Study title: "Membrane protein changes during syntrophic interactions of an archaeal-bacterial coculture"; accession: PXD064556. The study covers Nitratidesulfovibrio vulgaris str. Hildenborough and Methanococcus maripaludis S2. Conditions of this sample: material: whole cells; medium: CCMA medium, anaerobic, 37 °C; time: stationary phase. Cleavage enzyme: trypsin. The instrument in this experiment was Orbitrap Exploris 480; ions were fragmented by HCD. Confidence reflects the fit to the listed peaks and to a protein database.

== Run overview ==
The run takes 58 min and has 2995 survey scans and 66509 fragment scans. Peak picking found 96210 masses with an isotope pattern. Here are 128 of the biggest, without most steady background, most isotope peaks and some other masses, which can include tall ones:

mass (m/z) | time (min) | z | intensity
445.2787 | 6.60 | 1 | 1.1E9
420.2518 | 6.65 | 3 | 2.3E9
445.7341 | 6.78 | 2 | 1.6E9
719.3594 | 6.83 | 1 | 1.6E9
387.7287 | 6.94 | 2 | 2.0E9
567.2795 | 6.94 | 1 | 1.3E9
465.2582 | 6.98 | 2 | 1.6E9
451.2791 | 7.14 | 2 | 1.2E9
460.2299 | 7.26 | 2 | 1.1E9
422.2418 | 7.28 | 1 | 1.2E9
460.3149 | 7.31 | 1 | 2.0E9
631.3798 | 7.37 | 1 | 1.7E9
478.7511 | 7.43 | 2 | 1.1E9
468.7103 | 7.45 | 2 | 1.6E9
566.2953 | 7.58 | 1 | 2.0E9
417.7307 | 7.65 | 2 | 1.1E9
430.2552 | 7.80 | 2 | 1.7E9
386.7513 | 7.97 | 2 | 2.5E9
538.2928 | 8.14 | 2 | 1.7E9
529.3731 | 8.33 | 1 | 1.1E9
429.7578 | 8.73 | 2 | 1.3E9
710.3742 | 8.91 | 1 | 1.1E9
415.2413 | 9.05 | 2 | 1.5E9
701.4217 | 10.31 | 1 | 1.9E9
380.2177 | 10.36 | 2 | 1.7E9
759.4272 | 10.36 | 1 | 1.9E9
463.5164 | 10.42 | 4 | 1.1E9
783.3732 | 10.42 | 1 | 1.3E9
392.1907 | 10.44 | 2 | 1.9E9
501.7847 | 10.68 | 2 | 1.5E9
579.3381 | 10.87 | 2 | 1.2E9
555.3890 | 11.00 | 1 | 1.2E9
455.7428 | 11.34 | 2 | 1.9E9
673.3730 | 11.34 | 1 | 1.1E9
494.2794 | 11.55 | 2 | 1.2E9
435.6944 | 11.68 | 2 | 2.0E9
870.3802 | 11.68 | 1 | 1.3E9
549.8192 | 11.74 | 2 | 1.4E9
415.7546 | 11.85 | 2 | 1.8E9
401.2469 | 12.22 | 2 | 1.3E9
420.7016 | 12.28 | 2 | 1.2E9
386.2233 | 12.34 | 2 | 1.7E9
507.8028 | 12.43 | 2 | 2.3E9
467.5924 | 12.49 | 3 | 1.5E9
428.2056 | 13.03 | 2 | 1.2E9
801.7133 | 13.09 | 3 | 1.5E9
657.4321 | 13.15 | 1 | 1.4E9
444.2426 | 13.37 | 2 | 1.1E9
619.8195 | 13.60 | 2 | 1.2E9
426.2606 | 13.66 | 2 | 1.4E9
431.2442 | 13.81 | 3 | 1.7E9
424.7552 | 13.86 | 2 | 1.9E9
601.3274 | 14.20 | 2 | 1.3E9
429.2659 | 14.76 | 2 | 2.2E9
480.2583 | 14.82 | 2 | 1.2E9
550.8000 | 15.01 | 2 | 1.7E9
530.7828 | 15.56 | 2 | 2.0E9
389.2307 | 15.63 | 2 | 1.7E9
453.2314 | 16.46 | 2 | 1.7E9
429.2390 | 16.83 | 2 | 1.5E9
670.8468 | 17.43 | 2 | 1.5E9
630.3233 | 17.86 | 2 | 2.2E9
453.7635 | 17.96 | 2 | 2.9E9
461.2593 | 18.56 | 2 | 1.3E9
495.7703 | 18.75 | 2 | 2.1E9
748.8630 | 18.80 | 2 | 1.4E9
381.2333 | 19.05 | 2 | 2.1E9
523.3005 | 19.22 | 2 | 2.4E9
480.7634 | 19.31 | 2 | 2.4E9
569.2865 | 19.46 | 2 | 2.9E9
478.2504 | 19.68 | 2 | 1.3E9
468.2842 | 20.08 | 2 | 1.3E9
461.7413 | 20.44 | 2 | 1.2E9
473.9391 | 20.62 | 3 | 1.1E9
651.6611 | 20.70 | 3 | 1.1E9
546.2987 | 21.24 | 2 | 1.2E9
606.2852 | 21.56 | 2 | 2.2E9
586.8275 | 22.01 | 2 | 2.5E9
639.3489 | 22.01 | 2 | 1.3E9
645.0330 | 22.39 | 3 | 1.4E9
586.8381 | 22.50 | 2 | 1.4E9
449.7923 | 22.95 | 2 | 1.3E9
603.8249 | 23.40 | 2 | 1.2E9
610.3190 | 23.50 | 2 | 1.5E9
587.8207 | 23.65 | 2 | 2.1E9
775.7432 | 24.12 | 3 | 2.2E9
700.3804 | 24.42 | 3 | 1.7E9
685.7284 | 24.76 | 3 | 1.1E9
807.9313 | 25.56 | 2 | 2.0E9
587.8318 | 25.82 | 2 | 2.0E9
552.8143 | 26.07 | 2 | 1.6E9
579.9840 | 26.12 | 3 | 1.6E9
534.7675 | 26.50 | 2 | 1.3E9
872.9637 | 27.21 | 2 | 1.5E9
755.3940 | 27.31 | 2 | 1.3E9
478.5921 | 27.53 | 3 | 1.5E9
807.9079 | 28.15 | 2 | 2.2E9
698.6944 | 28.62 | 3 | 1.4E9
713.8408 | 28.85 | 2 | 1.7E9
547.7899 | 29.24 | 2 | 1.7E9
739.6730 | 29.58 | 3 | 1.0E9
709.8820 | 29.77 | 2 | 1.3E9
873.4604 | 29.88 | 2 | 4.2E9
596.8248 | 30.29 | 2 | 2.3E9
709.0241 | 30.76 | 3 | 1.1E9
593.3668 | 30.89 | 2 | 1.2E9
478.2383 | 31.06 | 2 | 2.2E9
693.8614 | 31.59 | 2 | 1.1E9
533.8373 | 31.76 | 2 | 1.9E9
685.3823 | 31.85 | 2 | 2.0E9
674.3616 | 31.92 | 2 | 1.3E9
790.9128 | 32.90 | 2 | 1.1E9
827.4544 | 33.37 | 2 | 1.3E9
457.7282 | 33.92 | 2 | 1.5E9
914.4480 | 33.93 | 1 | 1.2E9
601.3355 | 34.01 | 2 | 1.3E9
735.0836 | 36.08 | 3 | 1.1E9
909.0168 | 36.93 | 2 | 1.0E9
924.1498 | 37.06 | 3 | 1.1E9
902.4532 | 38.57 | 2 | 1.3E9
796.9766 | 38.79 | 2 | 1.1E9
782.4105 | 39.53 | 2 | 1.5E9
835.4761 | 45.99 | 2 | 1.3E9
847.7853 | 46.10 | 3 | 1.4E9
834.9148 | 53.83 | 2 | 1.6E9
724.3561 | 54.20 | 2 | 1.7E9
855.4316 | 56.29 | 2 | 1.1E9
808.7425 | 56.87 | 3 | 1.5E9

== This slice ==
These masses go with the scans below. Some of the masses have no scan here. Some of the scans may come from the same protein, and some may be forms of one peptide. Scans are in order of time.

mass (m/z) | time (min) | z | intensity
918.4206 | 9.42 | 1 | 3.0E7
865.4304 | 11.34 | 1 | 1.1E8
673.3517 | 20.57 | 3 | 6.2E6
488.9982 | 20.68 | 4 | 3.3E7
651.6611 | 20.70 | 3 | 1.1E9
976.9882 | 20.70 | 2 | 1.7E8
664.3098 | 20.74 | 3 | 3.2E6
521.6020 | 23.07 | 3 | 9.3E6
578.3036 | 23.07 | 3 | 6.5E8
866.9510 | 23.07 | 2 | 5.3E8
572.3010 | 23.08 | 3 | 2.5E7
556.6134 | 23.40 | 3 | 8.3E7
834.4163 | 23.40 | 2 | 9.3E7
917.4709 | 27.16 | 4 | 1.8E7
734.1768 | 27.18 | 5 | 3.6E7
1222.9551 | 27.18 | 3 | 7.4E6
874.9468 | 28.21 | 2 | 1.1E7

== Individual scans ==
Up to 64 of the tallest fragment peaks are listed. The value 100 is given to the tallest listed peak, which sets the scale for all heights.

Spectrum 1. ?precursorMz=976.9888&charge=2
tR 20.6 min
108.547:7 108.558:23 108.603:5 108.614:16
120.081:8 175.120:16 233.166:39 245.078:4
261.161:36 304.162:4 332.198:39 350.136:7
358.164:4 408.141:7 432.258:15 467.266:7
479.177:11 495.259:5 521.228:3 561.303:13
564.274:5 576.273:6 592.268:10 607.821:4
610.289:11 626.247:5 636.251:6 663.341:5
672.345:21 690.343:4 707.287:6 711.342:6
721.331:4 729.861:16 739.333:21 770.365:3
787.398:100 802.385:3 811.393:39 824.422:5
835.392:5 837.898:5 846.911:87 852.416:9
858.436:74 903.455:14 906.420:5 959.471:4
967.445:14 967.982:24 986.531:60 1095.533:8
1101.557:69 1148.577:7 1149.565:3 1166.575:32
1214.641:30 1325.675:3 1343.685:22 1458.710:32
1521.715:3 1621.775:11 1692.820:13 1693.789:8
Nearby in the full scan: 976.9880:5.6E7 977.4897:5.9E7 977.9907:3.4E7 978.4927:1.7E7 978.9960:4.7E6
Top hit: FIAYDEIDKAPEEKER (near certain)
Ion assignments:
  787.398 y(6)
  846.911 y(14)²⁺
  858.436 y(7)
  1101.557 y(9)
  986.531 y(8)
  332.198 b(3)
  233.166 a(2)
  811.393 y(13)²⁺
  261.161 b(2)
  1166.575 b(10)
  1458.710 y(12)
  1214.641 y(10)
  967.982 p-H2O²⁺
  1343.685 y(11)
  672.345 y(11)²⁺
  739.333 b(6)
  729.861 y(12)²⁺
  175.120 y(1)
  432.258 y(3)
  903.455 y(15)²⁺
  967.445 b(8)
  1692.820 y(14)
  561.303 y(4)
  1621.775 y(13)
  610.289 b(5)
  479.177 AYDE internal
  852.416 b(7)
  1095.533 b(9)
  120.081 imm F
  350.136 AYD internal
  1148.577 b(10)-H2O
  467.266 a(4)
  408.141 YDE internal
  711.342 a(6)
  495.259 b(4)
  663.341 y(11)-H2O²⁺
  824.422 a(7)
  837.898 y(14)-H2O²⁺
  304.162 y(2)
  245.078 DE internal
  607.821 y(10)²⁺
  358.164 DEI internal
  690.343 y(5)
  1521.715 b(13)
  521.228 YDEI internal
  1325.675 y(11)-H2O
  802.385 y(13)-H2O²⁺
  770.365 y(6)-NH3

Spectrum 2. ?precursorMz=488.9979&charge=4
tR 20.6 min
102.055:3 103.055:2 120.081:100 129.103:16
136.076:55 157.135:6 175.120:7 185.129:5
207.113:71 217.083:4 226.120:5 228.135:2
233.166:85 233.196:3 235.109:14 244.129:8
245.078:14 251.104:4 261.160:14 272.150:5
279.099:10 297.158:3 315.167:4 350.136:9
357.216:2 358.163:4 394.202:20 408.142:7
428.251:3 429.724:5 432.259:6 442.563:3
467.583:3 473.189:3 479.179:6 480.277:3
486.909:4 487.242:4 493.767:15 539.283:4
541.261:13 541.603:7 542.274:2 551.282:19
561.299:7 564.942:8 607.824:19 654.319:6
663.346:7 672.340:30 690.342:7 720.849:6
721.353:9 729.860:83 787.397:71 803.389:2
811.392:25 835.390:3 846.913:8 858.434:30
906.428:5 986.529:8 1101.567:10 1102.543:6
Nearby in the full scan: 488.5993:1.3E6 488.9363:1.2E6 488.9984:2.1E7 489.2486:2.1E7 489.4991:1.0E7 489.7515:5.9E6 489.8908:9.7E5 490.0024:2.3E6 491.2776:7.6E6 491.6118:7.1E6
Same neutral mass as scan 1, at another charge and at about the same time. Recurring here: that scan's y(7), y(8), y(9), y(10)²⁺, y(11)²⁺, y(12)²⁺, y(13)²⁺ and y(14)²⁺.
Top hit: FIAYDEIDKAPEEKER (near certain)
Ion assignments:
  120.081 imm F
  233.166 a(2)
  729.860 y(12)²⁺
  787.397 y(6)
  207.113 AY-CO internal
  136.076 imm Y
  672.340 y(11)²⁺
  858.434 y(7)
  811.392 y(13)²⁺
  394.202 y(6)²⁺
  607.824 y(10)²⁺
  551.282 y(9)²⁺
  493.767 y(8)²⁺
  245.078 DE internal
  261.160 b(2)
  235.109 AY internal
  541.261 y(13)³⁺
  279.099 YD internal
  1101.567 y(9)
  350.136 AYD internal
  721.353 y(12)-NH3²⁺
  846.913 y(14)²⁺
  564.942 y(14)³⁺
  986.529 y(8)
  244.129 DK internal
  408.142 YDE internal
  561.299 y(4)
  175.120 y(1)
  690.342 y(5)
  663.346 y(11)-H2O²⁺
  720.849 y(12)-H2O²⁺
  432.259 y(3)
  157.135 IA-CO internal
  479.179 AYDE internal
  272.150 y(4)-H2O²⁺
  185.129 IA internal
  429.724 y(7)²⁺
  251.104 YD-CO internal
  315.167 DKA internal
  487.242 y(12)³⁺ isotope
  486.909 y(12)³⁺
  217.083 DE-CO internal
  358.163 DEI internal
  473.189 DEID internal
  102.055 imm E
  428.251 IDKA internal
  542.274 y(9)-H2O²⁺
  357.216 IDK internal

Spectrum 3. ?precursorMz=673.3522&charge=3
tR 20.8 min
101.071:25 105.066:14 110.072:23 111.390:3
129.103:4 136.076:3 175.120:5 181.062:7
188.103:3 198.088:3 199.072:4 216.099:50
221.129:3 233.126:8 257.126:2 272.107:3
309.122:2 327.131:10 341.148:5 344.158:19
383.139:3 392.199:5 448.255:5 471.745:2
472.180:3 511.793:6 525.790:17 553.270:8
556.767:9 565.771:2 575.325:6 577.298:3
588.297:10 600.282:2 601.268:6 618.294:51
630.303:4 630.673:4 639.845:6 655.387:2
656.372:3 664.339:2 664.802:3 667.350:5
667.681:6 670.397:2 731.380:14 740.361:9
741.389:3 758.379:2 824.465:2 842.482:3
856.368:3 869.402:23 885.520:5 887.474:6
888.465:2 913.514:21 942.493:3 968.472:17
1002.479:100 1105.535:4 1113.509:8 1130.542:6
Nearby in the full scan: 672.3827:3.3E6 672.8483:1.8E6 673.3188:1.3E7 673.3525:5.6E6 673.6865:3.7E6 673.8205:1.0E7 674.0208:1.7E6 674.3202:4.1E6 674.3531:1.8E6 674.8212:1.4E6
Top hit: ERGITIATAHVEYETATR (near certain)
Ion assignments:
  110.072 imm H
  869.402 y(7)
  913.514 b(9)
  968.472 y(8)
  525.790 b(10)²⁺
  731.380 y(13)²⁺
  740.361 y(6)
  553.270 y(9)²⁺
  667.681 p-NH3³⁺
  575.325 b(11)²⁺
  639.845 b(12)²⁺
  448.255 y(4)
  175.120 y(1)
  885.520 a(9)
  667.350 p-H2O³⁺
  630.303 y(11)-H2O²⁺
  1105.535 y(9)
  136.076 imm Y
  577.298 y(5)
  842.482 b(8)
  670.397 b(6)
  824.465 b(8)-H2O

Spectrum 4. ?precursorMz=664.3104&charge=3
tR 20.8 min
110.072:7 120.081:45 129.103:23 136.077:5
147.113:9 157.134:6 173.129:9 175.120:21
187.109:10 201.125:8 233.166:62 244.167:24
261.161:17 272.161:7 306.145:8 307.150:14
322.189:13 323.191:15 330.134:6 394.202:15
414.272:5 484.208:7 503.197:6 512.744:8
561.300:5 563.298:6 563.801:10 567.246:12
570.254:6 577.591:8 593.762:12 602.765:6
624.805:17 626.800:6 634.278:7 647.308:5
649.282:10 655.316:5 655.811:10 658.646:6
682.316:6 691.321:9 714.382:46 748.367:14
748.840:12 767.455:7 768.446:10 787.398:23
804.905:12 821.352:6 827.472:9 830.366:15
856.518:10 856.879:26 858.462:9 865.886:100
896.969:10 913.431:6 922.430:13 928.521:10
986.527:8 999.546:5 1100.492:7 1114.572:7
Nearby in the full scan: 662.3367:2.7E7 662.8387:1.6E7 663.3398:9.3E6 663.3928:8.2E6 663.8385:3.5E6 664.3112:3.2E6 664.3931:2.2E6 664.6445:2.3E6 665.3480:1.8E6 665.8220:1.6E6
Compared with scan 1, this peptide measures about 37.95 Da heavier. Shared peaks include scan 1's b(2), y(1), y(4), y(6) and y(8). Moved by the same mass, divided by the ion's charge: that scan's y(10)²⁺ to 626.800, y(11)²⁺ to 691.321, y(12)²⁺ to 748.840, y(13)²⁺ to 830.366, y(14)²⁺ to 865.886.
Top hit: FIAYDEIDKAPEEKER with a calcium ion in place of two protons (+37.947 Da); the site is not settled (very likely)
Ion assignments:
  865.886 y(14)²⁺
  233.166 a(2)
  120.081 imm F
  856.879 y(14)-H2O²⁺
  787.398 y(6)
  175.120 y(1)
  261.161 b(2)
  830.366 y(13)²⁺
  394.202 y(6)²⁺
  922.430 y(15)²⁺
  567.246 b(9)²⁺
  593.762 b(10)-H2O²⁺
  748.840 y(12)²⁺
  691.321 y(11)²⁺
  986.527 y(8)
  577.591 y(14)³⁺
  570.254 y(9)²⁺
  821.352 y(13)-H2O²⁺
  913.431 y(15)-H2O²⁺
  626.800 y(10)²⁺
  682.316 y(11)-H2O²⁺
  602.765 b(10)²⁺
  136.077 imm Y
  561.300 y(4)

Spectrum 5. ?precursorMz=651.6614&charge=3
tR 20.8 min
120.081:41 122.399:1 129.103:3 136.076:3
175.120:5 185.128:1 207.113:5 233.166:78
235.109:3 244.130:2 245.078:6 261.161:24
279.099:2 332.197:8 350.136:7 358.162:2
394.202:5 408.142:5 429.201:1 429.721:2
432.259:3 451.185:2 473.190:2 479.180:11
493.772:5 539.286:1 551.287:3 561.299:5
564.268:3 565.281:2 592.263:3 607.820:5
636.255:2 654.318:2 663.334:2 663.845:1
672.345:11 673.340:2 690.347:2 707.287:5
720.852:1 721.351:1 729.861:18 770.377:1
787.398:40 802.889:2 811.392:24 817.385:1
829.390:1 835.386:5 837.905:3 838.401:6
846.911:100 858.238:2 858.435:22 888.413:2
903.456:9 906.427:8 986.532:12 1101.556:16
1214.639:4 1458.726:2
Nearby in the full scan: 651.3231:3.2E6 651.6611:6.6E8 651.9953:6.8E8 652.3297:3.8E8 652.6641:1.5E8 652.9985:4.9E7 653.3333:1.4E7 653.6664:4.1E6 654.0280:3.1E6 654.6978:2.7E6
Same neutral mass as scan 2, in a different charge state and at about the same time. Recurring here: that scan's y(8)²⁺, y(9), y(9)²⁺, y(10)²⁺, y(11)²⁺, y(12)²⁺, y(13)²⁺ and y(14)²⁺.
Top hit: FIAYDEIDKAPEEKER (near certain)
Ion assignments:
  846.911 y(14)²⁺
  233.166 a(2)
  120.081 imm F
  787.398 y(6)
  261.161 b(2)
  811.392 y(13)²⁺
  858.435 y(7)
  729.861 y(12)²⁺
  1101.556 y(9)
  986.532 y(8)
  479.180 AYDE internal
  672.345 y(11)²⁺
  903.456 y(15)²⁺
  332.197 b(3)
  350.136 AYD internal
  838.401 y(14)-NH3²⁺
  245.078 DE internal
  394.202 y(6)²⁺
  207.113 AY-CO internal
  408.142 YDE internal
  607.820 y(10)²⁺
  175.120 y(1)
  561.299 y(4)
  493.772 y(8)²⁺
  1214.639 y(10)
  837.905 y(14)-H2O²⁺
  136.076 imm Y
  235.109 AY internal
  432.259 y(3)
  551.287 y(9)²⁺
  244.130 DK internal
  358.162 DEI internal
  663.334 y(11)-H2O²⁺
  690.347 y(5)
  279.099 YD internal
  1458.726 y(12)
  802.889 y(13)-NH3²⁺
  429.721 y(7)²⁺
  473.190 DEID internal
  185.128 IA internal
  721.351 y(12)-NH3²⁺
  770.377 y(6)-NH3
  720.852 y(12)-H2O²⁺

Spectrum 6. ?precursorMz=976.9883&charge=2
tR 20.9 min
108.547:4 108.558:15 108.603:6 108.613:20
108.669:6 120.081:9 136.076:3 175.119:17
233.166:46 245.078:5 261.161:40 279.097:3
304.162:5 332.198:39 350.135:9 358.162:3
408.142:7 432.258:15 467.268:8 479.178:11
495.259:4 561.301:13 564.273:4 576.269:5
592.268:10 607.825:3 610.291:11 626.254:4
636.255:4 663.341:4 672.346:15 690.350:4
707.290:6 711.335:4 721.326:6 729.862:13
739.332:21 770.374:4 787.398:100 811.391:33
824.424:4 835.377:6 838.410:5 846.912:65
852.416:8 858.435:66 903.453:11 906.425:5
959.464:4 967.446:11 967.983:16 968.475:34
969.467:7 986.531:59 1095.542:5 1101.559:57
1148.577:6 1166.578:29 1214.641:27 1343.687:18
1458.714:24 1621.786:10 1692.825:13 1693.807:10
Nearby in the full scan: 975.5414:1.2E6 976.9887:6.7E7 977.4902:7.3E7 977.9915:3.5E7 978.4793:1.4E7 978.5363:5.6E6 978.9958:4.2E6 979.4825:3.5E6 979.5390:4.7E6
The same neutral mass as scan 5, in a different charge state and at about the same time. The peaks in common include that scan's y(10), y(10)²⁺, y(11)²⁺, y(12), y(12)²⁺, y(13)²⁺, y(14)²⁺ and y(15)²⁺.
Top hit: FIAYDEIDKAPEEKER (near certain)
Ion assignments:
  787.398 y(6)
  858.435 y(7)
  846.912 y(14)²⁺
  986.531 y(8)
  1101.559 y(9)
  233.166 a(2)
  261.161 b(2)
  332.198 b(3)
  968.475 p-NH3²⁺
  811.391 y(13)²⁺
  1166.578 b(10)
  1214.641 y(10)
  1458.714 y(12)
  739.332 b(6)
  1343.687 y(11)
  175.119 y(1)
  967.983 p-H2O²⁺
  432.258 y(3)
  672.346 y(11)²⁺
  729.862 y(12)²⁺
  561.301 y(4)
  1692.825 y(14)
  967.446 b(8)
  610.291 b(5)
  903.453 y(15)²⁺
  479.178 AYDE internal
  1621.786 y(13)
  350.135 AYD internal
  120.081 imm F
  852.416 b(7)
  467.268 a(4)
  408.142 YDE internal
  1148.577 b(10)-H2O
  721.326 b(6)-H2O
  245.078 DE internal
  1095.542 b(9)
  304.162 y(2)
  824.424 a(7)
  663.341 y(11)-H2O²⁺
  690.350 y(5)
  711.335 a(6)
  495.259 b(4)
  770.374 y(6)-NH3
  607.825 y(10)²⁺
  358.162 DEI internal
  279.097 YD internal
  136.076 imm Y

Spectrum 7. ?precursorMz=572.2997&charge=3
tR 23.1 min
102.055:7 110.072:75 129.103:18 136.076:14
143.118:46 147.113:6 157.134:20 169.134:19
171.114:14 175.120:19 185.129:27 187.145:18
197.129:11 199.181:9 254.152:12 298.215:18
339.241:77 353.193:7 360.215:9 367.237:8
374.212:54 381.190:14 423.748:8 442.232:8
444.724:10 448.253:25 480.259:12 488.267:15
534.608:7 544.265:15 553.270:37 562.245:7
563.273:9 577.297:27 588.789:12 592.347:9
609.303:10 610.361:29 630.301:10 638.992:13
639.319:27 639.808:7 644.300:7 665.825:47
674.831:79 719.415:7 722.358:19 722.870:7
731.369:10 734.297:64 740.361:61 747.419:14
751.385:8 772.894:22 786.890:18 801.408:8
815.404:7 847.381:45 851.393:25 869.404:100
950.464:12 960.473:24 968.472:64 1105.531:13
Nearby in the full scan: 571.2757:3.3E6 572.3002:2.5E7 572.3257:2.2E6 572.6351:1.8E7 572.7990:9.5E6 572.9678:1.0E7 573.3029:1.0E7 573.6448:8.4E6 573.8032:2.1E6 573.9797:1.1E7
Top hit: GIT(-18.01)IATAHVEYETATR (toss-up); GITIAT(-18.01)AHVEYETATR (toss-up)
The site of the modification is ambiguous.
Ion assignments (first sequence):
  869.404 y(7)
  674.831 y(12)²⁺
  339.241 a(4)
  110.072 imm H
  968.472 y(8)
  740.361 y(6)
  374.212 b(8)²⁺
  665.825 y(12)-H2O²⁺
  143.118 a(2)
  553.270 y(9)²⁺
  610.361 b(7)
  185.129 IA internal
  577.297 y(5)
  639.319 y(11)²⁺
  448.253 y(4)
  851.393 y(7)-H2O
  772.894 y(14)²⁺
  157.134 IA-CO internal
  722.358 y(6)-H2O
  169.134 IT(-18.01)-CO internal
  175.120 y(1)
  544.265 y(9)-H2O²⁺
  488.267 b(10)²⁺
  171.114 b(2)
  747.419 b(8)
  136.076 imm Y
  381.190 ATAH internal
  1105.531 y(9)
  254.152 b(3)
  588.789 y(10)²⁺
  950.464 y(8)-H2O
  197.129 IT(-18.01) internal
  731.369 y(13)²⁺
  630.301 y(11)-H2O²⁺
  592.347 b(7)-H2O
  423.748 b(9)²⁺
  367.237 b(4)
  102.055 imm E

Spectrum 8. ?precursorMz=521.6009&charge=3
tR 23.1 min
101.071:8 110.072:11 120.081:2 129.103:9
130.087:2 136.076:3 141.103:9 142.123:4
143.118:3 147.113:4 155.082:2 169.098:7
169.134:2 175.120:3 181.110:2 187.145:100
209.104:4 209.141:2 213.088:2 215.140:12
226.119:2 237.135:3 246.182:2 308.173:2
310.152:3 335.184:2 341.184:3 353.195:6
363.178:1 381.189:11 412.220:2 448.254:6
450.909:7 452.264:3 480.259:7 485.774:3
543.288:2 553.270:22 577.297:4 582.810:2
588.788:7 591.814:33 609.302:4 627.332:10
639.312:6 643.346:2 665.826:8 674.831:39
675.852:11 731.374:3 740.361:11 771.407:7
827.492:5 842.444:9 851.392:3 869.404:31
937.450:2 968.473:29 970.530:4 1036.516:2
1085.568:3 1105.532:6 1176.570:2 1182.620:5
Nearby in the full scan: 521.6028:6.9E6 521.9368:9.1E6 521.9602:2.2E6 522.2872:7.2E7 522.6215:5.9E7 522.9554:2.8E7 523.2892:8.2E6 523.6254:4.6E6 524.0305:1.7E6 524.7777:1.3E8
Relative to scan 3, this peptide measures about 455.25 Da lighter. The peaks in common include that scan's y(4), y(5), y(6), y(7), y(8), y(9), y(9)²⁺ and y(13)²⁺. Moved by the same mass, divided by the ion's charge: scan 3's b(6) to 215.140 (b(2) here), b(12)²⁺ to 412.220 (b(8)²⁺ here).
Top hit: TIATAHVEYETATR (near certain)
Ion assignments:
  187.145 a(2)
  674.831 y(12)²⁺
  869.404 y(7)
  968.473 y(8)
  553.270 y(9)²⁺
  215.140 b(2)
  740.361 y(6)
  381.189 ATAH internal
  110.072 imm H
  665.826 y(12)-H2O²⁺
  588.788 y(10)²⁺
  639.312 y(11)²⁺
  1105.532 y(9)
  448.254 y(4)
  577.297 y(5)
  209.104 AH internal
  237.135 HV internal
  175.120 y(1)
  136.076 imm Y
  851.392 y(7)-H2O
  310.152 TAH internal
  731.374 y(13)²⁺
  412.220 b(8)²⁺
  1176.570 y(10)
  209.141 HV-CO internal
  181.110 AH-CO internal
  308.173 AHV internal

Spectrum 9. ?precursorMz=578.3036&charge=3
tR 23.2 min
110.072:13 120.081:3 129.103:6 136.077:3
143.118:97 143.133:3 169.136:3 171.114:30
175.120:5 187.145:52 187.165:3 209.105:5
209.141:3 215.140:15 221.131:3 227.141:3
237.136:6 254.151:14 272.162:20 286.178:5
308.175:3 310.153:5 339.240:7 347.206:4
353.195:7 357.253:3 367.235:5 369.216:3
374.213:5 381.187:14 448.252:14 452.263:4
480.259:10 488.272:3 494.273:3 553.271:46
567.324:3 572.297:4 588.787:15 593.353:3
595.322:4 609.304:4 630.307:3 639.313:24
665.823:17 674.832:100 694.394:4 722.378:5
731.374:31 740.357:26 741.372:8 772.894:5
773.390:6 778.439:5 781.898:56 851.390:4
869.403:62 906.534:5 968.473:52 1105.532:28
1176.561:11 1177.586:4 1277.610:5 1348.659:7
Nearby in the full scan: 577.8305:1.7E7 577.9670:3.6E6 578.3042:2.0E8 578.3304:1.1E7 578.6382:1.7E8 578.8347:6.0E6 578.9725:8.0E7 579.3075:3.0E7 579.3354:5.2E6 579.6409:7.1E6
Compared with scan 8, the neutral mass is about 170.11 Da heavier. The two peak together, so the shorter may have broken off the longer in the ion source. Shared peaks include that scan's y(8), y(9), y(9)²⁺, y(10), y(10)²⁺, y(11)²⁺, y(12)²⁺ and y(13)²⁺.
Top hit: GITIATAHVEYETATR (near certain)
Ion assignments:
  674.832 y(12)²⁺
  143.118 a(2)
  869.403 y(7)
  781.898 y(14)²⁺
  968.473 y(8)
  187.145 IT-CO internal
  553.271 y(9)²⁺
  731.374 y(13)²⁺
  171.114 b(2)
  1105.532 y(9)
  740.357 y(6)
  639.313 y(11)²⁺
  272.162 b(3)
  665.823 y(12)-H2O²⁺
  215.140 IT internal
  588.787 y(10)²⁺
  381.187 ATAH internal
  448.252 y(4)
  254.151 b(3)-H2O
  110.072 imm H
  1176.561 y(10)
  1348.659 y(12)
  773.390 y(14)-NH3²⁺
  237.136 HV internal
  1277.610 y(11)
  310.153 TAH internal
  209.105 AH internal
  286.178 TIA internal
  772.894 y(14)-H2O²⁺
  367.235 b(4)-H2O
  374.213 b(8)-H2O²⁺
  175.120 y(1)
  851.390 y(7)-H2O
  572.297 p-H2O³⁺
  347.206 y(3)
  209.141 HV-CO internal
  630.307 y(11)-H2O²⁺
  136.077 imm Y
  488.272 b(10)-H2O²⁺
  308.175 AHV internal

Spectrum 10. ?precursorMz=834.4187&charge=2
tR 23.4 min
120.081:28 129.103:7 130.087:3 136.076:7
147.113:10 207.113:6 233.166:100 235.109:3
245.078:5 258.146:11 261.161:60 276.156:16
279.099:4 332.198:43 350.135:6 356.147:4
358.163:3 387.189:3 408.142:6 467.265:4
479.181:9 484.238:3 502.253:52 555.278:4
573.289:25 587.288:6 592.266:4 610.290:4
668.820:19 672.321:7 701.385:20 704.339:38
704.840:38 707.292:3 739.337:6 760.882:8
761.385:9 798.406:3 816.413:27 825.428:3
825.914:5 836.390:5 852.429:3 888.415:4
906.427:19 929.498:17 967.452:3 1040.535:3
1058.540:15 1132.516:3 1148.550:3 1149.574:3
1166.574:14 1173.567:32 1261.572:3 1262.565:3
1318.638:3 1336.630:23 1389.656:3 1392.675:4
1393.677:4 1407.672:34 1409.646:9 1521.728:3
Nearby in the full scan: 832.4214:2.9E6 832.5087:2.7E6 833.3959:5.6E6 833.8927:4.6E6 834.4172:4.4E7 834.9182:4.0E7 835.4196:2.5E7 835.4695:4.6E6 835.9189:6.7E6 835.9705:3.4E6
Against scan 6, this peptide measures about 285.14 Da lighter. Shared peaks include scan 6's b(2), b(3), b(5), b(6), b(8) and b(10). Moved by the same mass: scan 6's y(3) to 147.113 (y(1) here), y(4) to 276.156 (y(2) here), y(6) to 502.253 (y(4) here), y(7) to 573.289 (y(5) here), y(8) to 701.385 (y(6) here).
Top hit: FIAYDEIDKAPEEK (near certain)
Ion assignments:
  233.166 a(2)
  261.161 b(2)
  502.253 y(4)
  332.198 b(3)
  704.840 y(12)²⁺ isotope
  704.339 y(12)²⁺
  1407.672 y(12)
  1173.567 y(10)
  120.081 imm F
  816.413 y(7)
  573.289 y(5)
  1336.630 y(11)
  701.385 y(6)
  668.820 y(11)²⁺
  929.498 y(8)
  276.156 y(2)
  1058.540 y(9)
  1166.574 b(10)
  258.146 y(2)-H2O
  147.113 y(1)
  479.181 AYDE internal
  761.385 y(13)²⁺ isotope
  760.882 y(13)²⁺
  129.103 y(1)-H2O
  136.076 imm Y
  587.288 y(10)²⁺
  350.135 AYD internal
  207.113 AY-CO internal
  408.142 YDE internal
  739.337 b(6)
  245.078 DE internal
  356.147 PEE internal
  1393.677 b(12) isotope
  279.099 YD internal
  610.290 b(5)
  555.278 y(5)-H2O
  1392.675 b(12)
  387.189 y(3)-H2O
  130.087 y(1)-NH3
  235.109 AY internal
  358.163 DEI internal
  484.238 y(4)-H2O
  1389.656 y(12)-H2O
  967.452 b(8)
  1040.535 y(9)-H2O
  1521.728 b(13)
  798.406 y(7)-H2O

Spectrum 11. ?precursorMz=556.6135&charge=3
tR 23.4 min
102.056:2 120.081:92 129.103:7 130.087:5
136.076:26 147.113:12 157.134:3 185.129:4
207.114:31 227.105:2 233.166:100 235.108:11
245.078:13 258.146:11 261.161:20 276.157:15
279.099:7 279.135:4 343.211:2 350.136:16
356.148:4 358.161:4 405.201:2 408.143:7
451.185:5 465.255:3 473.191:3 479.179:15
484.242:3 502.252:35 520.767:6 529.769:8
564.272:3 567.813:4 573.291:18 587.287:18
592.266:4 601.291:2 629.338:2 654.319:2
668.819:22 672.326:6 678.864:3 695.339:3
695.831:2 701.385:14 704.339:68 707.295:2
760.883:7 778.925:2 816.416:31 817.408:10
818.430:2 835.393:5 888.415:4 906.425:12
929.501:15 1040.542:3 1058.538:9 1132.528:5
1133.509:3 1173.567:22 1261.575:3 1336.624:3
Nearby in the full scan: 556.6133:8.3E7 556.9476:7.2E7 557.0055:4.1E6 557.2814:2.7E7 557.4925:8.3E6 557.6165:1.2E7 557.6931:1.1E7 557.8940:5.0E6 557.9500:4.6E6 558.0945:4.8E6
The same neutral mass as scan 10, in a different charge state and at about the same time. Recurring here: that scan's y(8), y(9), y(10), y(10)²⁺, y(11), y(11)²⁺, y(12)²⁺ and y(13)²⁺.
Top hit: FIAYDEIDKAPEEK (near certain)
Ion assignments:
  233.166 a(2)
  120.081 imm F
  704.339 y(12)²⁺
  502.252 y(4)
  207.114 AY-CO internal
  816.416 y(7)
  136.076 imm Y
  1173.567 y(10)
  668.819 y(11)²⁺
  261.161 b(2)
  573.291 y(5)
  587.287 y(10)²⁺
  350.136 AYD internal
  479.179 AYDE internal
  929.501 y(8)
  276.157 y(2)
  701.385 y(6)
  245.078 DE internal
  147.113 y(1)
  258.146 y(2)-H2O
  235.108 AY internal
  1058.538 y(9)
  529.769 y(9)²⁺
  760.883 y(13)²⁺
  129.103 y(1)-H2O
  279.099 YD internal
  408.143 YDE internal
  520.767 y(9)-H2O²⁺
  130.087 y(1)-NH3
  185.129 IA internal
  358.161 DEI internal
  356.148 PEE internal
  465.255 y(8)²⁺
  157.134 IA-CO internal
  1040.542 y(9)-H2O
  695.339 y(12)-H2O²⁺
  484.242 y(4)-H2O
  473.191 DEID internal
  1336.624 y(11)
  405.201 y(3)
  102.056 imm E
  227.105 PE internal
  695.831 y(12)-NH3²⁺

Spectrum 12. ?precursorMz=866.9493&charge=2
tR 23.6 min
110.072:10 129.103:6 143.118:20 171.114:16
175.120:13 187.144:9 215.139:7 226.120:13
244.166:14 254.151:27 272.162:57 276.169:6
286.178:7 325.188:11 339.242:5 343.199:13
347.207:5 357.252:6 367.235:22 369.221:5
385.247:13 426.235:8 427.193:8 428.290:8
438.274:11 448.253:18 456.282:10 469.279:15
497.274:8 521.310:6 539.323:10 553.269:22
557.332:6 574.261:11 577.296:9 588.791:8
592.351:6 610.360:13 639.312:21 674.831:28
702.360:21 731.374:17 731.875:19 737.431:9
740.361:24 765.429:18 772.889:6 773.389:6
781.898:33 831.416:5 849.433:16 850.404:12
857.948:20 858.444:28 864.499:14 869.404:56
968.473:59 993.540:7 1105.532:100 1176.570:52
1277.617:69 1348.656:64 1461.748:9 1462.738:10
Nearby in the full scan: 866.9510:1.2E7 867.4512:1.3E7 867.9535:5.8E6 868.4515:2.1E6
Same neutral mass as scan 9, in a different charge state and at about the same time. The peaks in common include that scan's y(10), y(10)²⁺, y(11), y(11)²⁺, y(12), y(12)²⁺, y(13)²⁺ and y(14)²⁺.
Top hit: GITIATAHVEYETATR (near certain)
Ion assignments:
  1105.532 y(9)
  1277.617 y(11)
  1348.656 y(12)
  968.473 y(8)
  272.162 b(3)
  869.404 y(7)
  1176.570 y(10)
  781.898 y(14)²⁺
  674.831 y(12)²⁺
  858.444 p-NH3²⁺
  254.151 b(3)-H2O
  740.361 y(6)
  553.269 y(9)²⁺
  367.235 b(4)-H2O
  639.312 y(11)²⁺
  143.118 a(2)
  857.948 p-H2O²⁺
  731.875 y(13)²⁺ isotope
  765.429 b(8)
  448.253 y(4)
  731.374 y(13)²⁺
  171.114 b(2)
  864.499 b(9)
  244.166 a(3)
  175.120 y(1)
  385.247 b(4)
  610.360 b(7)-H2O
  438.274 b(5)-H2O
  110.072 imm H
  456.282 b(5)
  539.323 b(6)-H2O
  187.144 IT-CO internal
  1461.748 y(13)
  577.296 y(5)
  737.431 a(8)
  497.274 b(10)²⁺
  588.791 y(10)²⁺
  428.290 a(5)
  215.139 IT internal
  286.178 TIA internal
  993.540 b(10)
  773.389 y(14)-NH3²⁺
  557.332 b(6)
  357.252 a(4)
  772.889 y(14)-H2O²⁺
  276.169 y(2)
  347.207 y(3)

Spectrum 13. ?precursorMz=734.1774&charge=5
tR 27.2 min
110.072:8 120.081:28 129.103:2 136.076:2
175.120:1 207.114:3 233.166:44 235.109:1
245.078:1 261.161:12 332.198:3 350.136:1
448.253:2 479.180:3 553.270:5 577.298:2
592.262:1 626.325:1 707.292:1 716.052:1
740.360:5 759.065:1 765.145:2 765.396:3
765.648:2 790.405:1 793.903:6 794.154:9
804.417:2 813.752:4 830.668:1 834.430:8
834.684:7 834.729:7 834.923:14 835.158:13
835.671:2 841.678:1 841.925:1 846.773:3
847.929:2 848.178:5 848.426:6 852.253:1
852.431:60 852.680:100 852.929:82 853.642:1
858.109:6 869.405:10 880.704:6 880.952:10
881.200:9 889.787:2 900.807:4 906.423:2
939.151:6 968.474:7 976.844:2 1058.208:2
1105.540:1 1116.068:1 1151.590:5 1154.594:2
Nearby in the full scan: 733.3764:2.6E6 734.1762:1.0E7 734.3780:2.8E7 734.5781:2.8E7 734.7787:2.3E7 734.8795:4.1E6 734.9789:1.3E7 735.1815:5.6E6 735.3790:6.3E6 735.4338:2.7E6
Relative to scan 3, the neutral mass is about 1648.82 Da heavier. Shared peaks include scan 3's y(1), y(4), y(5), y(6), y(7), y(8), y(9) and y(9)²⁺.
Top hit: FIAYDEIDKAPEEKERGITIATAHVEYETATR (near certain)
Ion assignments:
  233.166 a(2)
  120.081 imm F
  261.161 b(2)
  869.405 y(7)
  110.072 imm H
  834.430 y(22)³⁺
  968.474 y(8)
  939.151 y(25)³⁺
  858.109 y(23)³⁺
  553.270 y(9)²⁺
  1151.590 b(20)-NH3²⁺
  740.360 y(6)
  900.807 y(24)³⁺
  332.198 b(3)
  479.180 AYDE internal
  976.844 y(26)³⁺
  136.076 imm Y
  577.298 y(5)
  1058.208 y(28)³⁺
  448.253 y(4)
  1105.540 y(9)
  350.136 AYD internal
  759.065 y(20)³⁺
  175.120 y(1)
  716.052 y(19)³⁺

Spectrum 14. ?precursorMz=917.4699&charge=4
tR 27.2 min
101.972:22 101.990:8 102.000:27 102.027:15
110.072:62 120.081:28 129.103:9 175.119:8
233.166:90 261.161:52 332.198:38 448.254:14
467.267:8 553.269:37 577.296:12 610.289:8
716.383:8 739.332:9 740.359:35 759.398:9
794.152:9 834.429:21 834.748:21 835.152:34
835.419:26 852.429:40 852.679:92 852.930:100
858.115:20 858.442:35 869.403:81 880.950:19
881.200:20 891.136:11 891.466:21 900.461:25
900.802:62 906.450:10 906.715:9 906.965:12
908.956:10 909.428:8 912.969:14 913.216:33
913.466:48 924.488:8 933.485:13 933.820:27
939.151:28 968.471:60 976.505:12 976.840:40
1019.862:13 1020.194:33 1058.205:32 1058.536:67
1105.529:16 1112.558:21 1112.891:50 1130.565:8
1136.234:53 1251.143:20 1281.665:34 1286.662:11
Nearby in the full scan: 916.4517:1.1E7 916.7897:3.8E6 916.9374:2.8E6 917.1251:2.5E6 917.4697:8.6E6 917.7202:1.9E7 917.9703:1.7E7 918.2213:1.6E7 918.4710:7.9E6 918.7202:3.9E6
Same neutral mass as scan 13, at another charge and at about the same time. Shared peaks include that scan's y(9), y(9)²⁺, y(22)³⁺, y(23)³⁺, y(24)³⁺, y(25)³⁺, y(26)³⁺ and y(28)³⁺.
Top hit: FIAYDEIDKAPEEKERGITIATAHVEYETATR (near certain)
Ion assignments:
  852.930 y(30)⁴⁺ 2nd isotope
  852.679 y(30)⁴⁺ isotope
  233.166 a(2)
  869.403 y(7)
  1058.536 y(28)³⁺ isotope
  110.072 imm H
  900.802 y(24)³⁺
  968.471 y(8)
  1136.234 y(30)³⁺
  261.161 b(2)
  1112.891 y(29)³⁺ isotope
  913.466 p-NH3⁴⁺ isotope
  852.429 y(30)⁴⁺
  976.840 y(26)³⁺
  332.198 b(3)
  553.269 y(9)²⁺
  740.359 y(6)
  858.442 y(16)-NH3²⁺
  1281.665 b(23)²⁺
  913.216 p-NH3⁴⁺
  1020.194 y(27)³⁺ isotope
  1058.205 y(28)³⁺
  939.151 y(25)³⁺
  120.081 imm F
  933.820 b(25)³⁺ isotope
  900.461 b(24)³⁺
  834.429 y(22)³⁺
  1112.558 y(29)³⁺
  1251.143 y(22)²⁺
  858.115 y(23)³⁺
  1105.529 y(9)
  912.969 p-H2O⁴⁺
  448.254 y(4)
  933.485 b(25)³⁺
  1019.862 y(27)³⁺
  976.505 b(26)³⁺
  577.296 y(5)
  1286.662 y(23)²⁺
  739.332 b(6)
  175.119 y(1)
  610.289 b(5)

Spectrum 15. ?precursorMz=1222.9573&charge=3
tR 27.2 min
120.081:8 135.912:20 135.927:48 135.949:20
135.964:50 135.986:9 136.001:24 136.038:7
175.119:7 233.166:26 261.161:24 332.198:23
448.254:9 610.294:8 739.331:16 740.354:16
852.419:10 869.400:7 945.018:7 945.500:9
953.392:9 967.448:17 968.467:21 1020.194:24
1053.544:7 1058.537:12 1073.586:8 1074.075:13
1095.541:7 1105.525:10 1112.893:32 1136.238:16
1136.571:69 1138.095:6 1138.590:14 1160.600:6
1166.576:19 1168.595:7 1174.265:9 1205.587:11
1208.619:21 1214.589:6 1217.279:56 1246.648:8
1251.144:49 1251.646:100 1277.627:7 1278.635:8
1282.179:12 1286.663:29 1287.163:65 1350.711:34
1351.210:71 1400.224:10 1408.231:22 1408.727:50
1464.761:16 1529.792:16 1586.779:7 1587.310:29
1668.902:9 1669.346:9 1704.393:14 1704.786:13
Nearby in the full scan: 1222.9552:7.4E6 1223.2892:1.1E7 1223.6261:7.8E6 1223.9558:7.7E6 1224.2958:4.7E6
The same neutral mass as scan 14, at another charge and at about the same time. Shared peaks include that scan's y(4), y(6), y(7), y(8), y(9), y(22)²⁺, y(23)²⁺ and y(30)³⁺.
Top hit: FIAYDEIDKAPEEKERGITIATAHVEYETATR (near certain)
Ion assignments:
  1251.646 y(22)²⁺ isotope
  1351.210 y(24)²⁺ isotope
  1287.163 y(23)²⁺ isotope
  1217.279 p-NH3³⁺
  1408.727 y(25)²⁺ isotope
  1251.144 y(22)²⁺
  1350.711 y(24)²⁺
  1286.663 y(23)²⁺
  233.166 a(2)
  261.161 b(2)
  332.198 b(3)
  1408.231 y(25)²⁺
  968.467 y(8)
  1166.576 b(10)
  967.448 b(8)
  739.331 b(6)
  1136.238 y(30)³⁺
  1464.761 y(26)²⁺
  740.354 y(6)
  1138.590 a(10)
  852.419 b(7)
  1105.525 y(9)
  448.254 y(4)
  610.294 b(5)
  1278.635 y(11) isotope
  120.081 imm F
  1073.586 y(19)²⁺
  175.119 y(1)
  869.400 y(7)
  1277.627 y(11)
  1586.779 y(28)²⁺
  1095.541 b(9)
  1138.095 y(20)²⁺

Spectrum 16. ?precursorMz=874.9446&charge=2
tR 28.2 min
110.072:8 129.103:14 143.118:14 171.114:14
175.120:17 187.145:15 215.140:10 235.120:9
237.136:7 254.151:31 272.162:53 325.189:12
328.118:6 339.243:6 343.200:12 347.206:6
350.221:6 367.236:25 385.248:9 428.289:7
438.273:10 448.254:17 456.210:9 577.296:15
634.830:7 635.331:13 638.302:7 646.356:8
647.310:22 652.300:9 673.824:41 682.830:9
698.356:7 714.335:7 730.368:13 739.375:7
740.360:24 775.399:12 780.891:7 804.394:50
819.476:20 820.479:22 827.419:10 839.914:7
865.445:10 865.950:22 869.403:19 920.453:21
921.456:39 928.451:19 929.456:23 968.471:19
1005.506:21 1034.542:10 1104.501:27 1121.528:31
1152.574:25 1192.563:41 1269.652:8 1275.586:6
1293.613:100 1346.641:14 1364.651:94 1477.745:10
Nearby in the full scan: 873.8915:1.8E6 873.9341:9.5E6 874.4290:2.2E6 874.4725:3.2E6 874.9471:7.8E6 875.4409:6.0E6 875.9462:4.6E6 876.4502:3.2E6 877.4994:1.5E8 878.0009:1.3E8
Against scan 9, this peptide measures about 15.99 Da heavier. Recurring here: scan 9's b(2), b(3), y(1), y(3), y(4), y(6), y(7) and y(8). Moved by the same mass, divided by the ion's charge: scan 9's y(9) to 1121.528, y(10) to 1192.563, y(11) to 1293.613, y(11)²⁺ to 647.310, y(12) to 1364.651.
Top hit: GITIATAH(+15.99)VEYETATR (very likely)
Ion assignments:
  1293.613 y(11)
  1364.651 y(12)
  272.162 b(3)
  673.824 y(12)-H2O²⁺
  1192.563 y(10)
  254.151 b(3)-H2O
  1121.528 y(9)
  1104.501 y(9)-NH3
  367.236 b(4)-H2O
  740.360 y(6)
  647.310 y(11)²⁺
  865.950 p-H2O²⁺
  869.403 y(7)
  968.471 y(8)
  448.254 y(4)
  175.120 y(1)
  577.296 y(5)
  187.145 IT-CO internal
  143.118 a(2)
  171.114 b(2)
  1346.641 y(12)-H2O
  730.368 y(13)-H2O²⁺
  438.273 b(5)-H2O
  1477.745 y(13)
  215.140 IT internal
  385.248 b(4)
  682.830 y(12)²⁺
  110.072 imm H
  780.891 y(14)-H2O²⁺
  638.302 y(11)-H2O²⁺
  739.375 y(13)²⁺
  347.206 y(3)

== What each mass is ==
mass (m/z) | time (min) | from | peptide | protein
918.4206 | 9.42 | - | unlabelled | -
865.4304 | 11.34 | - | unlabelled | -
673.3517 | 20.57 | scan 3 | ERGITIATAHVEYETATR | tuf
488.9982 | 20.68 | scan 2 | FIAYDEIDKAPEEKER | tuf
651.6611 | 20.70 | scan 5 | FIAYDEIDKAPEEKER | tuf
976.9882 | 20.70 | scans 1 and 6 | FIAYDEIDKAPEEKER | tuf
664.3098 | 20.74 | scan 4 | FIAYDEIDKAPEEKER with a calcium ion in place of two protons (+37.947 Da) (unlocalised) | tuf
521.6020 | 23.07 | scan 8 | TIATAHVEYETATR | tuf
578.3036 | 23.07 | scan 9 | GITIATAHVEYETATR | tuf
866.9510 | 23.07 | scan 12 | GITIATAHVEYETATR | tuf
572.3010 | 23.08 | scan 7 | GIT(-18.01)IATAHVEYETATR (site uncertain) | tuf
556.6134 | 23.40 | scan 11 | FIAYDEIDKAPEEK | tuf
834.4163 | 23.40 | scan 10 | FIAYDEIDKAPEEK | tuf
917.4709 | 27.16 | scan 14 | FIAYDEIDKAPEEKERGITIATAHVEYETATR | tuf
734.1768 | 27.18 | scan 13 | FIAYDEIDKAPEEKERGITIATAHVEYETATR | tuf
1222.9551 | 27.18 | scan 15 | FIAYDEIDKAPEEKERGITIATAHVEYETATR | tuf
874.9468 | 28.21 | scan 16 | GITIATAH(+15.99)VEYETATR | tuf

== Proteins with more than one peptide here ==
- Scans 1, 2, 3, 4, 5, 6, 7, 8, 9, 10, 11, 12, 13, 14, 15 and 16: 6 peptides of Elongation factor Tu (tuf, Q727D5, Nitratidesulfovibrio vulgaris). These scans cover residues 44-75 of its 397 residues.